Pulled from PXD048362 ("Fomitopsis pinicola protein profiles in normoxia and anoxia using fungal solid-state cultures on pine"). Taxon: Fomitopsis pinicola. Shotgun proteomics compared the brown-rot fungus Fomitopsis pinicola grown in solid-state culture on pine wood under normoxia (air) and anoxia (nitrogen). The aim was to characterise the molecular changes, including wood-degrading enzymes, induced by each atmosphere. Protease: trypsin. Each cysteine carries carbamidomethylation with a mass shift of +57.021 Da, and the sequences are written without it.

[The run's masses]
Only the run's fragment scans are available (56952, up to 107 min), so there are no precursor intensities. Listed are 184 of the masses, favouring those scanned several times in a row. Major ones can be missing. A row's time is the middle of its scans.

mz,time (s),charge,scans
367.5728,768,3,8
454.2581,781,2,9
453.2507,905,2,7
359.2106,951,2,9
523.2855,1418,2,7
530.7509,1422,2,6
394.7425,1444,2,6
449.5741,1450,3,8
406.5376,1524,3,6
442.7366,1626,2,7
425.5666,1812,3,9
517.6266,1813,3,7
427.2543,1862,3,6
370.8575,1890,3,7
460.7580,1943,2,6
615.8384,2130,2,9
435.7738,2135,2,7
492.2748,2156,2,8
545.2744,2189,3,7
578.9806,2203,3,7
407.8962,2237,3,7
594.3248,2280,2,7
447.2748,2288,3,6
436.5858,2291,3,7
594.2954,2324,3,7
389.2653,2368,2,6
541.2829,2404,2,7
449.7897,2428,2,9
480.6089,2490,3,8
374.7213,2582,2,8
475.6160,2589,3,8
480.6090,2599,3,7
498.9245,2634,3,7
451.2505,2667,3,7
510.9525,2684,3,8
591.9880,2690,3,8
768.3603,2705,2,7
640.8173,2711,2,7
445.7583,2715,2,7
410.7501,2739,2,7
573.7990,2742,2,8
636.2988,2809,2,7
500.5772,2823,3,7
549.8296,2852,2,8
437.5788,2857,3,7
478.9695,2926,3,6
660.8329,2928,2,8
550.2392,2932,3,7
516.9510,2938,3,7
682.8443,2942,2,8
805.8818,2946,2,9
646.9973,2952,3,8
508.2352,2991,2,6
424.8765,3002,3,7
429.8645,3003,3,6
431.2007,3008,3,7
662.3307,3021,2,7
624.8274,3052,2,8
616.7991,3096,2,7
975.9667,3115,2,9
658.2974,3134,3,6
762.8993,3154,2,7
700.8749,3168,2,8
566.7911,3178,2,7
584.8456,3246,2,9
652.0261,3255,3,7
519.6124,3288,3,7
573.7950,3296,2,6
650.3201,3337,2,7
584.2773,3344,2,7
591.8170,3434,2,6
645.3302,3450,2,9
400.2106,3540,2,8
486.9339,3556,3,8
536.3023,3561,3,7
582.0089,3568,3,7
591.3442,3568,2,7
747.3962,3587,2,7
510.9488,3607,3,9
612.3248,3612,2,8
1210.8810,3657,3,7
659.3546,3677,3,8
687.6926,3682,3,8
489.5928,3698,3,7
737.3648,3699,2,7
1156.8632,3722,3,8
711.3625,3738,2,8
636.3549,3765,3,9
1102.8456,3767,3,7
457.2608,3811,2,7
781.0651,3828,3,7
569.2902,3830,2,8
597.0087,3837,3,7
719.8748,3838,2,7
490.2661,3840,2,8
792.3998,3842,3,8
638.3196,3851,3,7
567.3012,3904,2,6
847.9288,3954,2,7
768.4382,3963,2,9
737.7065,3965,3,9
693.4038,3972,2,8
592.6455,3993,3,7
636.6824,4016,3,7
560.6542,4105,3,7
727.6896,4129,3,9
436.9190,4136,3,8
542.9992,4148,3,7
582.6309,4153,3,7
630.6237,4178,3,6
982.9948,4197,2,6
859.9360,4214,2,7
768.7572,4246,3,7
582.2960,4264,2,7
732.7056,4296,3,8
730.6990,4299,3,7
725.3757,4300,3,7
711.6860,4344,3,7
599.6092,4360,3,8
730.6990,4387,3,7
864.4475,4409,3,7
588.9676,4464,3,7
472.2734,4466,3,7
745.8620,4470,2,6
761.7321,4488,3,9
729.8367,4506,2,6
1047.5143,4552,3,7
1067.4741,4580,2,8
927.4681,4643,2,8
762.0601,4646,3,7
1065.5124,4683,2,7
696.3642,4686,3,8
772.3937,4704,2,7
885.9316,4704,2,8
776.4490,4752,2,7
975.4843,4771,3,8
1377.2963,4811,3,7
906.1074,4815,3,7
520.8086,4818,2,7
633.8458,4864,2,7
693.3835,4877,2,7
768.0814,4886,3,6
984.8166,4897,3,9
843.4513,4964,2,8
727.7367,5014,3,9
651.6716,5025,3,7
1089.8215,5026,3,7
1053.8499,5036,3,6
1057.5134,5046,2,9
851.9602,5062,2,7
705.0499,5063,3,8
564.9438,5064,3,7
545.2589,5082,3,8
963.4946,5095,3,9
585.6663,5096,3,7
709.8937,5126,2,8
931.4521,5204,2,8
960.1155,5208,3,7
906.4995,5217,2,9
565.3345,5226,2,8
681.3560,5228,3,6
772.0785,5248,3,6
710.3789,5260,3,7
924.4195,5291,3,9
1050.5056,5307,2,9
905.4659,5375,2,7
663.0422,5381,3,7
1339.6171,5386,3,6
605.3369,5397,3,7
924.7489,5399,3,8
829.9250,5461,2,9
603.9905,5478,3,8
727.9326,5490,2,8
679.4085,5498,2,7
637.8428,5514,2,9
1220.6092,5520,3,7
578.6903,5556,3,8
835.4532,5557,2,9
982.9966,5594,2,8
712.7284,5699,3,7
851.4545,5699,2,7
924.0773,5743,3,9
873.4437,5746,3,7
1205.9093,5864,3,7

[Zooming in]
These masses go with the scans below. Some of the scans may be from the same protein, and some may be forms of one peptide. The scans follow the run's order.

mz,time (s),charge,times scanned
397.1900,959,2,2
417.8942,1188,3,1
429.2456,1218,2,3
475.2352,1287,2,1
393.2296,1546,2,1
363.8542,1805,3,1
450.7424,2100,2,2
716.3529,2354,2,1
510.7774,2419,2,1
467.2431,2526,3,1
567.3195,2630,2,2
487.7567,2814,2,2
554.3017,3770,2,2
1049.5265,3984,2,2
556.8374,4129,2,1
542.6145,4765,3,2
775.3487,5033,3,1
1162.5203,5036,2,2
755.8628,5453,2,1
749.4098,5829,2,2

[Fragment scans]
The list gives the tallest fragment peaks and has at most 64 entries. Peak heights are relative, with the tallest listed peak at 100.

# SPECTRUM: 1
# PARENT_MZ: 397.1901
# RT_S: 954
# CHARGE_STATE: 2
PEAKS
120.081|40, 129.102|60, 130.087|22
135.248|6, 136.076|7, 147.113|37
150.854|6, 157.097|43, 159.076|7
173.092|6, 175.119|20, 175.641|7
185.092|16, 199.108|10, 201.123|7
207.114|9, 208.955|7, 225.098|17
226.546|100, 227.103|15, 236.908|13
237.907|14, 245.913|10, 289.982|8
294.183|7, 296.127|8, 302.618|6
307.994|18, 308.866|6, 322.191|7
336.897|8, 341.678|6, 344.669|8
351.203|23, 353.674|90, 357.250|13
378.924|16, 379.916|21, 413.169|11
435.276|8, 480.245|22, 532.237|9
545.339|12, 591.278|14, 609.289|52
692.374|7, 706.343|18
First choice: SPEEGFK - 99%
Protein: Cytochrome P450 (FOMPIDRAFT_1054988, S8EY90, Fomitopsis schrenkii)
Marked peaks: 147.11 (y1 +K), 294.18 (y2 +F), 351.20 (y3 +G), 480.25 (y4 +E), 609.29 (y5 +E), 706.34 (y6 +P), 353.67 (y6^2), 185.09 (b2 +SP), 129.10 (y1-H2O), 130.09 (y1-NH3), 591.28 (y5-H2O), 344.67 (y6-H2O^2), 296.13 (b3-H2O), 157.10 (a2), 199.11 (internal PE-CO), 227.10 (internal PE), 413.17 (internal PEEG), 120.08 (imm(F))

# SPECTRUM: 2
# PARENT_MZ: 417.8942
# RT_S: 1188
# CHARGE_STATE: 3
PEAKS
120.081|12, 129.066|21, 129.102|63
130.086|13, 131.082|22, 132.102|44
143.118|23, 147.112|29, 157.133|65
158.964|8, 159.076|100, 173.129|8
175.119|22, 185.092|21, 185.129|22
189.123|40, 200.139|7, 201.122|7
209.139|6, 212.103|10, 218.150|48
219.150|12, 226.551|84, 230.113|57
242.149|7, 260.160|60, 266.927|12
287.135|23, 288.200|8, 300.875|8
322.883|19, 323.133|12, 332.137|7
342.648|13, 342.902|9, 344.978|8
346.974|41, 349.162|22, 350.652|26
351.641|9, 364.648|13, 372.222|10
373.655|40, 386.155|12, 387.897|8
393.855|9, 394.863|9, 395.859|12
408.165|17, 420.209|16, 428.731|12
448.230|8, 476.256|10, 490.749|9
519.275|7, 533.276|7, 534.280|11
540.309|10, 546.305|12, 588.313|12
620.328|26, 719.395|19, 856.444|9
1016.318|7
First choice: IAPNHVSISDAK - 99%
Protein: Cytochrome P450 (FOMPIDRAFT_1054988, S8EY90, Fomitopsis schrenkii)
Marked peaks: 147.11 (y1 +K), 218.15 (y2 +A), 420.21 (y4 +SD), 620.33 (y6 +SI), 856.44 (y8 +HV), 428.73 (y8^2), 534.28 (y10^2 +PN), 185.13 (b2 +IA), 533.28 (b5 +PNH), 719.40 (b7 +VS), 129.10 (y1-H2O), 130.09 (y1-NH3), 200.14 (y2-H2O), 201.12 (y2-NH3), 157.13 (a2), 349.16 (internal PNH), 448.23 (internal PNHV)

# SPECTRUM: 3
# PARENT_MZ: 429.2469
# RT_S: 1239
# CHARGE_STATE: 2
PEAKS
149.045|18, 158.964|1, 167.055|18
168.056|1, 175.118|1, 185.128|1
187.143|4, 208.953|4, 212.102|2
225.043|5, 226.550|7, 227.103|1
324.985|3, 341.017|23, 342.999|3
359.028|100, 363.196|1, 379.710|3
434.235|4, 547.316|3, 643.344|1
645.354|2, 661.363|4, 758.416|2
First choice: VPNIASTR - 90%
Protein: Cytochrome P450 (FOMPIDRAFT_1054988, S8EY90, Fomitopsis schrenkii)
Marked peaks: 175.12 (y1 +R), 363.20 (y3 +ST), 434.24 (y4 +A), 547.32 (y5 +I), 661.36 (y6 +N), 758.42 (y7 +P), 379.71 (y7^2), 643.34 (y6-H2O)

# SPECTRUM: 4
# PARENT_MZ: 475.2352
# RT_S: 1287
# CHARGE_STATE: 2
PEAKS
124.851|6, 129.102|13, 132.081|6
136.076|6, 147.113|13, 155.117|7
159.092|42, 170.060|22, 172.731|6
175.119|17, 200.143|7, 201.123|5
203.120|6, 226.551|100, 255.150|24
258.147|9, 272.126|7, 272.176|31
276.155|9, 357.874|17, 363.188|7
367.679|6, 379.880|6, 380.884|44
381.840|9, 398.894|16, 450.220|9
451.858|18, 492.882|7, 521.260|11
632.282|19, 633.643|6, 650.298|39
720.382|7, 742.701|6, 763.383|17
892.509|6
First choice: WIEASSEK - 99%
Protein: Cytochrome P450 (FOMPIDRAFT_1054988, S8EY90, Fomitopsis schrenkii)
Marked peaks: 147.11 (y1 +K), 276.16 (y2 +E), 363.19 (y3 +S), 450.22 (y4 +S), 521.26 (y5 +A), 650.30 (y6 +E), 763.38 (y7 +I), 129.10 (y1-H2O), 258.15 (y2-H2O), 632.28 (y6-H2O), 272.18 (a2), 159.09 (imm(W))

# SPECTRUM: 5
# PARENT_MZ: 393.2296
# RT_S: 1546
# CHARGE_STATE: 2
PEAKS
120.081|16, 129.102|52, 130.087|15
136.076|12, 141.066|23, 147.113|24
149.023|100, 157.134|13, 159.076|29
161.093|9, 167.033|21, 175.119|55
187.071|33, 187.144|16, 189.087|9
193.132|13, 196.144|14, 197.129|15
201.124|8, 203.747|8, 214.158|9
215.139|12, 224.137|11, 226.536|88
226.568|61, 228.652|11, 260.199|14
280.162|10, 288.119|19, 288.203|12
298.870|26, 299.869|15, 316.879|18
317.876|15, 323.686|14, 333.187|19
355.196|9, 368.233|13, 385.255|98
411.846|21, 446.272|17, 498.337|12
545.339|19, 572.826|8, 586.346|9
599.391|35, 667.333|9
First choice: GETIPIR - 75%
Protein: Vacuolar protein sorting-associated protein 26 (FOMPIDRAFT_151006, S8EFH9, Fomitopsis schrenkii), if the peptide is right
Marked peaks: 175.12 (y1 +R), 288.20 (y2 +I), 385.26 (y3 +P), 498.34 (y4 +I), 599.39 (y5 +T), 187.07 (b2 +GE), 288.12 (b3 +T), 368.23 (y3-NH3), 159.08 (a2)

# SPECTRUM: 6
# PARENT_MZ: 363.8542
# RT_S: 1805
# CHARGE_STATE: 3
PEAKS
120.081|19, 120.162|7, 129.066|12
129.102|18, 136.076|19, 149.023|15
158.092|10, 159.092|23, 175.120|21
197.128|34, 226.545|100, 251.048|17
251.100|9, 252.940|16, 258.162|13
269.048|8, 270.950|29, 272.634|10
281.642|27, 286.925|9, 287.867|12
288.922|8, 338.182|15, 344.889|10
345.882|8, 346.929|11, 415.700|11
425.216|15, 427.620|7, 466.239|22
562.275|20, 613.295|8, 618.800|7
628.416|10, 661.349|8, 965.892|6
First choice: ELWVHSYR - 50%; or EIWVHSYR - 50%
Mass alone cannot separate the I and L versions.
Protein: Vacuolar protein sorting-associated protein 26 (FOMPIDRAFT_151006, S8EFH9, Fomitopsis schrenkii)
Marked peaks for the first candidate: 175.12 (y1 +R), 338.18 (y2 +Y), 425.22 (y3 +S), 562.28 (y4 +H), 281.64 (y4^2), 661.35 (y5 +V), 158.09 (y1-NH3), 272.63 (y4-H2O^2), 415.70 (y6-NH3^2), 136.08 (imm(Y)), 159.09 (imm(W))

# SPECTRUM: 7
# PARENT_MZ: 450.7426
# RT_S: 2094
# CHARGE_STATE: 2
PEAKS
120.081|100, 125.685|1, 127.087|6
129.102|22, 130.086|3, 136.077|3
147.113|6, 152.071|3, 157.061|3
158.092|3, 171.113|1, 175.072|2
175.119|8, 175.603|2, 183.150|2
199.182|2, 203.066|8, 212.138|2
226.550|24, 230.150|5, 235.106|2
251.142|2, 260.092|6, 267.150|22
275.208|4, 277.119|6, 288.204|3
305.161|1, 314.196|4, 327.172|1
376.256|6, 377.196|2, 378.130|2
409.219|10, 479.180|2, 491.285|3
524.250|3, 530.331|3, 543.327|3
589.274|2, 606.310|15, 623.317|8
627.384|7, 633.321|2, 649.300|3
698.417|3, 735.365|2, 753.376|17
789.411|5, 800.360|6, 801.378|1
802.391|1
First choice: SDAPLELR - 85%
Protein: Cytochrome P450 (FOMPIDRAFT_1054988, S8EY90, Fomitopsis schrenkii)
Marked peaks: 175.12 (y1 +R), 288.20 (y2 +L), 530.33 (y4 +LE), 627.38 (y5 +P), 314.20 (y5^2), 698.42 (y6 +A), 203.07 (b2 +SD), 158.09 (y1-NH3), 175.07 (a2)

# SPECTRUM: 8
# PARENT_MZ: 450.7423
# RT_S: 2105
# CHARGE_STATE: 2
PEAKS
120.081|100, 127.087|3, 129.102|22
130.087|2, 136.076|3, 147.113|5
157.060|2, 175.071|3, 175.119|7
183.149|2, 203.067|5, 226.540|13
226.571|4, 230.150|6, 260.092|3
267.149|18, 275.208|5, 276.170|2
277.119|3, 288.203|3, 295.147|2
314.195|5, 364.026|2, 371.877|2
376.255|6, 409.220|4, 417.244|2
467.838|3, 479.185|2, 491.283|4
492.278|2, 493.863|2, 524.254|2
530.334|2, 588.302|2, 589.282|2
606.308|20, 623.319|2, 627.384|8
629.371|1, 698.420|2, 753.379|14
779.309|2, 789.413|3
Same precursor as scan 7 and at about the same time. Recurring here: scan 7's b2, y1, y2, y4, y5, y5^2 and y6.
First choice: SDAPLELR - 90%
Protein: Cytochrome P450 (FOMPIDRAFT_1054988, S8EY90, Fomitopsis schrenkii)
Marked peaks: 175.12 (y1 +R), 288.20 (y2 +L), 417.24 (y3 +E), 530.33 (y4 +L), 627.38 (y5 +P), 314.20 (y5^2), 698.42 (y6 +A), 203.07 (b2 +SD), 175.07 (a2)

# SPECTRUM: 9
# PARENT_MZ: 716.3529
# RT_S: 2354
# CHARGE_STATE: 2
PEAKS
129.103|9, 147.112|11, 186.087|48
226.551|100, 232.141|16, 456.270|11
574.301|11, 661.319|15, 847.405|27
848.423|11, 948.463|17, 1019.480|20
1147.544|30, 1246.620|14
First choice: GQVGAATWSVQDGR - 99%
Protein: Cytochrome P450 (FOMPIDRAFT_1054988, S8EY90, Fomitopsis schrenkii)
Marked peaks: 232.14 (y2 +GR), 574.30 (y5 +VQD), 661.32 (y6 +S), 847.41 (y7 +W), 948.46 (y8 +T), 1019.48 (y9 +A), 1147.54 (y11 +GA), 1246.62 (y12 +V), 186.09 (b2 +GQ)

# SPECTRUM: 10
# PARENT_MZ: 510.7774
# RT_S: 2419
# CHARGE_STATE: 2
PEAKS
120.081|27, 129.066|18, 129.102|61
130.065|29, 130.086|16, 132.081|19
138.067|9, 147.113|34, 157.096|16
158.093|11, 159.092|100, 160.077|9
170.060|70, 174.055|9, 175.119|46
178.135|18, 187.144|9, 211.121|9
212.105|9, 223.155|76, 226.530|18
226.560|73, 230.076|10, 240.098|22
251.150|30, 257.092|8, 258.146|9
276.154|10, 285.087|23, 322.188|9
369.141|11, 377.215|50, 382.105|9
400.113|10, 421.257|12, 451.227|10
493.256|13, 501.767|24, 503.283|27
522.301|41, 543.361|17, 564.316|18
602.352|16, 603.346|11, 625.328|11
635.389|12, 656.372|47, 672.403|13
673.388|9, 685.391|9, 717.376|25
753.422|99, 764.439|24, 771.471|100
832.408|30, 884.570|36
First choice: QQEITVFR - 99%
Protein: Vacuolar protein sorting-associated protein 26 (FOMPIDRAFT_151006, S8EFH9, Fomitopsis schrenkii)
Marked peaks: 175.12 (y1 +R), 322.19 (y2 +F), 421.26 (y3 +V), 522.30 (y4 +T), 635.39 (y5 +I), 764.44 (y6 +E), 158.09 (y1-NH3), 240.10 (b2-NH3), 369.14 (b3-NH3), 501.77 (precursor-H2O^2), 120.08 (imm(F))
Probable second peptide in the scan: WDDVGGLEK, charge 2, m/z 509.75; its peaks: 147.11 (y1), 276.15 (y2), 503.28 (y5), 602.35 (y6), 717.38 (y7), 832.41 (y8)

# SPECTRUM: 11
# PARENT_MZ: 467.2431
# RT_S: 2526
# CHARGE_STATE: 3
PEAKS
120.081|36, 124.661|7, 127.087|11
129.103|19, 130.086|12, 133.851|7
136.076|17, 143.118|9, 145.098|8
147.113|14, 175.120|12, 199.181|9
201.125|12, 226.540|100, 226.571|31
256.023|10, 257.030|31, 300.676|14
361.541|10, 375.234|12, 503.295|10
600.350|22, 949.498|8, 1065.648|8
First choice: IEAHMFAPQSIR - 90%
Protein: Cytochrome P450 (FOMPIDRAFT_1054988, S8EY90, Fomitopsis schrenkii)
Marked peaks: 175.12 (y1 +R), 375.23 (y3 +SI), 503.30 (y4 +Q), 600.35 (y5 +P), 300.68 (y5^2), 949.50 (y8 +MFA), 120.08 (imm(F))

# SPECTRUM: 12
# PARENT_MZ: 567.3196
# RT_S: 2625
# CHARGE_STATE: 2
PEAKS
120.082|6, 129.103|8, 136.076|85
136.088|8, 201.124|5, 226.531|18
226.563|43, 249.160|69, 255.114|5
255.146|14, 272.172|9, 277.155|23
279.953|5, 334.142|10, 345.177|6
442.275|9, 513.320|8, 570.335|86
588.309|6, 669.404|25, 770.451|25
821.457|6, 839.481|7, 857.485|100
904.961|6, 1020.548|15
First choice: LYSTVGAGLPR - 99%
Protein: Cytochrome P450 (FOMPIDRAFT_1054988, S8EY90, Fomitopsis schrenkii)
Marked peaks: 272.17 (y2 +PR), 442.28 (y4 +GL), 513.32 (y5 +A), 570.34 (y6 +G), 669.40 (y7 +V), 770.45 (y8 +T), 857.49 (y9 +S), 1020.55 (y10 +Y), 277.16 (b2 +LY), 255.15 (y2-NH3), 839.48 (y9-H2O), 249.16 (a2), 201.12 (internal TV), 345.18 (internal STVG), 136.08 (imm(Y))

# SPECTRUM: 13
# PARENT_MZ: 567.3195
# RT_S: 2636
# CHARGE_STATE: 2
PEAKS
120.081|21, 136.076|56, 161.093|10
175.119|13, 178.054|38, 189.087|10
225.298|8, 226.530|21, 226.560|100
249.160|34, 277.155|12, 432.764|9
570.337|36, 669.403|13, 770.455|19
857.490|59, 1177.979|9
The same precursor as scan 12 and at about the same time. Recurring here: that scan's b2, y6, y7, y8 and y9.
First choice: LYSTVGAGLPR - 99%
Protein: Cytochrome P450 (FOMPIDRAFT_1054988, S8EY90, Fomitopsis schrenkii)
Marked peaks: 175.12 (y1 +R), 570.34 (y6), 669.40 (y7 +V), 770.46 (y8 +T), 857.49 (y9 +S), 277.16 (b2 +LY), 249.16 (a2), 161.09 (internal ST-CO), 189.09 (internal ST), 136.08 (imm(Y))

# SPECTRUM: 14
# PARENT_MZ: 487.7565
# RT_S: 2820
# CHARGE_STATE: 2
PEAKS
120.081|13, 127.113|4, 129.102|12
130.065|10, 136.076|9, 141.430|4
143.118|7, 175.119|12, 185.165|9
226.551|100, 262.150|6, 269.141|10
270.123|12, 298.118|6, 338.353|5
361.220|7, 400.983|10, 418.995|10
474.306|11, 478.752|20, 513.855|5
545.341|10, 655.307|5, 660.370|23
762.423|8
First choice: QWDGLISR - 85%
Protein: a variant or close relative of Cytochrome P450 (FOMPIDRAFT_1054988, S8EY90, Fomitopsis schrenkii)
Marked peaks: 175.12 (y1 +R), 262.15 (y2 +S), 545.34 (y5 +GLI), 660.37 (y6 +D), 298.12 (b2-NH3), 478.75 (precursor-H2O^2)

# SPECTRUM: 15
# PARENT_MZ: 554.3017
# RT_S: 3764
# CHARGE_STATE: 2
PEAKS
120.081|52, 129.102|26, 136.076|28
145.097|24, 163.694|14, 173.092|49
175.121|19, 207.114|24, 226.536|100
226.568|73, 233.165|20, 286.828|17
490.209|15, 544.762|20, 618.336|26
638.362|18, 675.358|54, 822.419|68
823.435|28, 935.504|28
First choice: TAIFGPFAQR - 99%
Protein: BTB domain-containing protein (DAEQUDRAFT_661220, A0A165TVC4, Daedalea quercina)
Marked peaks: 175.12 (y1 +R), 618.34 (y5), 675.36 (y6 +G), 822.42 (y7 +F), 935.50 (y8 +I), 173.09 (b2 +TA), 145.10 (a2), 120.08 (imm(F))

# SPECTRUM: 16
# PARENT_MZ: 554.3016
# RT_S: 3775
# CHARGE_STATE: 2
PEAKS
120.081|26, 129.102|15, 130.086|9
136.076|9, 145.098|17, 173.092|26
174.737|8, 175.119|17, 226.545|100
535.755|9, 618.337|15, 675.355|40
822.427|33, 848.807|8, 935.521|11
Same precursor as scan 15 and at about the same time. The peaks in common include scan 15's b2, y1, y5, y6, y7 and y8.
First choice: TAIFGPFAQR - 99%
Protein: BTB domain-containing protein (DAEQUDRAFT_661220, A0A165TVC4, Daedalea quercina)
Marked peaks: 175.12 (y1 +R), 618.34 (y5), 675.36 (y6 +G), 822.43 (y7 +F), 935.52 (y8 +I), 173.09 (b2 +TA), 145.10 (a2), 120.08 (imm(F))

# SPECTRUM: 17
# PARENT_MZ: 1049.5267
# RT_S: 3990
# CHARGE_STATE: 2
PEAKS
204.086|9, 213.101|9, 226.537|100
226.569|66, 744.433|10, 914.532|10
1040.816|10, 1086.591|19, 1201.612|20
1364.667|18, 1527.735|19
First choice: TVSSPVYYDGDAVAGQITVR - 90%
Protein: Vacuolar protein sorting-associated protein 26 (FOMPIDRAFT_151006, S8EFH9, Fomitopsis schrenkii)
Marked peaks: 744.43 (y7), 914.53 (y9 +AV), 1086.59 (y11 +GD), 1201.61 (y12 +D), 1364.67 (y13 +Y), 1527.74 (y14 +Y)

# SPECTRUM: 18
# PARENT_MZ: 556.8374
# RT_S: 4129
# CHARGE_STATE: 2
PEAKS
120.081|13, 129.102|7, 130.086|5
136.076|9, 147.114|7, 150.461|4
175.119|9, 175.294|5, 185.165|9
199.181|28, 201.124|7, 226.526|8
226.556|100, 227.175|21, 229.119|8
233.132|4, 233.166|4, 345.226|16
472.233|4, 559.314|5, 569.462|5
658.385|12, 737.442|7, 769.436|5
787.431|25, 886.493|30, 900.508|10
First choice: LLVEVVDGIR - 99%
Protein: NADH:flavin oxidoreductase/NADH oxidase N-terminal domain-containing protein (FOMPIDRAFT_1165465, S8E0P9, Fomitopsis schrenkii)
Marked peaks: 175.12 (y1 +R), 345.23 (y3 +GI), 559.31 (y5 +VD), 658.39 (y6 +V), 787.43 (y7 +E), 886.49 (y8 +V), 227.18 (b2 +LL), 199.18 (a2)

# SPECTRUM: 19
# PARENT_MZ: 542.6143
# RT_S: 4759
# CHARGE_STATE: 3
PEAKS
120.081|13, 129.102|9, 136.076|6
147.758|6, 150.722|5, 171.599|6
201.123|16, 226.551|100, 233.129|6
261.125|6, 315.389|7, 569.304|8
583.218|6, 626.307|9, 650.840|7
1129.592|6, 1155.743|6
First choice: DLPYLDAVIHEGQR - 60%
Protein: Cytochrome P450 (FOMPIDRAFT_1054988, S8EY90, Fomitopsis schrenkii), if the peptide is right
Marked peaks: 626.31 (y5), 650.84 (y11^2), 569.30 (b10^2), 201.12 (a2), 136.08 (imm(Y))

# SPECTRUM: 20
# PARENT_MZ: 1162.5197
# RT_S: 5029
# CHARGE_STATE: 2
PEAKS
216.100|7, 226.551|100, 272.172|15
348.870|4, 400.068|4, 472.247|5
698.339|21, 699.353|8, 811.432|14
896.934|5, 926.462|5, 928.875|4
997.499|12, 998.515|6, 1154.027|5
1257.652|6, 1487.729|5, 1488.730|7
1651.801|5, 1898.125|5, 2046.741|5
First choice: QSESQNYDDFLADLPEAEPR - 90%
Protein: Cofilin (FOMPIDRAFT_1024976, S8DWI5, Fomitopsis schrenkii)
Marked peaks: 272.17 (y2 +PR), 472.25 (y4 +AE), 698.34 (y6 +PE), 811.43 (y7 +L), 926.46 (y8 +D), 997.50 (y9 +A), 1257.65 (y11 +FL), 216.10 (b2 +QS)

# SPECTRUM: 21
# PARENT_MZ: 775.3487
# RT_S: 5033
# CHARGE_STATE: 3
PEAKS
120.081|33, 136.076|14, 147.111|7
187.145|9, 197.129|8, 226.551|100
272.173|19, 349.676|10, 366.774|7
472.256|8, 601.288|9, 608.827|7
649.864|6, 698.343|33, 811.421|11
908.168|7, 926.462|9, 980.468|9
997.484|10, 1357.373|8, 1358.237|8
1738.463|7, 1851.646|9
Same neutral mass as scan 20, in a different charge state and at about the same time. Shared peaks include scan 20's y2, y4, y6, y7, y8 and y9.
First choice: QSESQNYDDFLADLPEAEPR - 90%
Protein: Cofilin (FOMPIDRAFT_1024976, S8DWI5, Fomitopsis schrenkii)
Marked peaks: 272.17 (y2 +PR), 472.26 (y4 +AE), 601.29 (y5 +E), 698.34 (y6 +P), 349.68 (y6^2), 811.42 (y7 +L), 926.46 (y8 +D), 997.48 (y9 +A), 980.47 (y9-NH3), 120.08 (imm(F)), 136.08 (imm(Y))

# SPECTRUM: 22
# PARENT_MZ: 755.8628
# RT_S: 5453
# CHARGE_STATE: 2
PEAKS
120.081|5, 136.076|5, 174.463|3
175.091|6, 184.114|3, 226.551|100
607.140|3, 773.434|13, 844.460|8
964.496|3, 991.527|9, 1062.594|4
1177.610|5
First choice: AMMDAFAPFSIGPR - 90%
Protein: Cytochrome P450 (FOMPIDRAFT_1054988, S8EY90, Fomitopsis schrenkii)
Marked peaks: 773.43 (y7), 844.46 (y8 +A), 991.53 (y9 +F), 1062.59 (y10 +A), 1177.61 (y11 +D), 175.09 (a2), 120.08 (imm(F))

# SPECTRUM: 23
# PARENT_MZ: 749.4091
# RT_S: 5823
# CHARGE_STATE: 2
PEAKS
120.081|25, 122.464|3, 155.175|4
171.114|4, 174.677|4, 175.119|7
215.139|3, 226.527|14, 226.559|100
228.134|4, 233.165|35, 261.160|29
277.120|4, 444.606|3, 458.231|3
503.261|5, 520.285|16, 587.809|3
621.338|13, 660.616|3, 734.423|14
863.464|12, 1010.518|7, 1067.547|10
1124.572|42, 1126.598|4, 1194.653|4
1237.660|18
First choice: LFLGGFELTPTFR - 99%
Protein: Vacuolar protein sorting-associated protein 26 (FOMPIDRAFT_151006, S8EFH9, Fomitopsis schrenkii)
Marked peaks: 175.12 (y1 +R), 520.29 (y4 +PTF), 621.34 (y5 +T), 734.42 (y6 +L), 863.46 (y7 +E), 1010.52 (y8 +F), 1067.55 (y9 +G), 1124.57 (y10 +G), 1237.66 (y11 +L), 261.16 (b2 +LF), 503.26 (y4-NH3), 233.17 (a2), 171.11 (internal LG), 215.14 (internal LT), 228.13 (internal LGG), 277.12 (internal FE), 120.08 (imm(F))

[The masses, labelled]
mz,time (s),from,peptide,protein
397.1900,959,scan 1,SPEEGFK,Cytochrome P450 (S8EY90)
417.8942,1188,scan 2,IAPNHVSISDAK,Cytochrome P450 (S8EY90)
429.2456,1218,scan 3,VPNIASTR,Cytochrome P450 (S8EY90)
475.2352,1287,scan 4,WIEASSEK,Cytochrome P450 (S8EY90)
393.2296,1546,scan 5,GETIPIR (uncertain),"Vacuolar protein sorting-associated protein 26 (S8EFH9), if the peptide is right"
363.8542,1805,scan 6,ELWVHSYR (I or L uncertain),Vacuolar protein sorting-associated protein 26 (S8EFH9)
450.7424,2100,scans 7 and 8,SDAPLELR,Cytochrome P450 (S8EY90)
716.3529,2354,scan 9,GQVGAATWSVQDGR,Cytochrome P450 (S8EY90)
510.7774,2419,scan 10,QQEITVFR,Vacuolar protein sorting-associated protein 26 (S8EFH9)
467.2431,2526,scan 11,IEAHMFAPQSIR,Cytochrome P450 (S8EY90)
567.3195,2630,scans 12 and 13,LYSTVGAGLPR,Cytochrome P450 (S8EY90)
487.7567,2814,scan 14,QWDGLISR,a variant or close relative of Cytochrome P450 (S8EY90)
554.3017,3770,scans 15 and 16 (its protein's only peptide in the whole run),TAIFGPFAQR,BTB domain-containing protein (A0A165TVC4) (rests on one peptide)
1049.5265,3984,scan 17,TVSSPVYYDGDAVAGQITVR,Vacuolar protein sorting-associated protein 26 (S8EFH9)
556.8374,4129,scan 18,LLVEVVDGIR,NADH:flavin oxidoreductase/NADH oxidase N-terminal domain-containing protein (S8E0P9)
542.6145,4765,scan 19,DLPYLDAVIHEGQR (uncertain),"Cytochrome P450 (S8EY90), if the peptide is right"
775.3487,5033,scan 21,QSESQNYDDFLADLPEAEPR,Cofilin (S8DWI5)
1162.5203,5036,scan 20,QSESQNYDDFLADLPEAEPR,Cofilin (S8DWI5)
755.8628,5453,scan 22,AMMDAFAPFSIGPR,Cytochrome P450 (S8EY90)
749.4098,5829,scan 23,LFLGGFELTPTFR,Vacuolar protein sorting-associated protein 26 (S8EFH9)

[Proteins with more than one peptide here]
- Scans 1, 2, 3, 4, 7, 8, 9, 11, 12, 13, 14 and 22: 10 peptides of Cytochrome P450 (FOMPIDRAFT_1054988, S8EY90, Fomitopsis schrenkii) or of its close relatives. Scan 19 may belong here too.
- Scans 6, 10, 17 and 23: 4 peptides of Vacuolar protein sorting-associated protein 26 (FOMPIDRAFT_151006, S8EFH9, Fomitopsis schrenkii). These scans cover residues 34-53, 145-152, 247-259 and 286-293 of its 297 residues. Scan 5 may belong here too.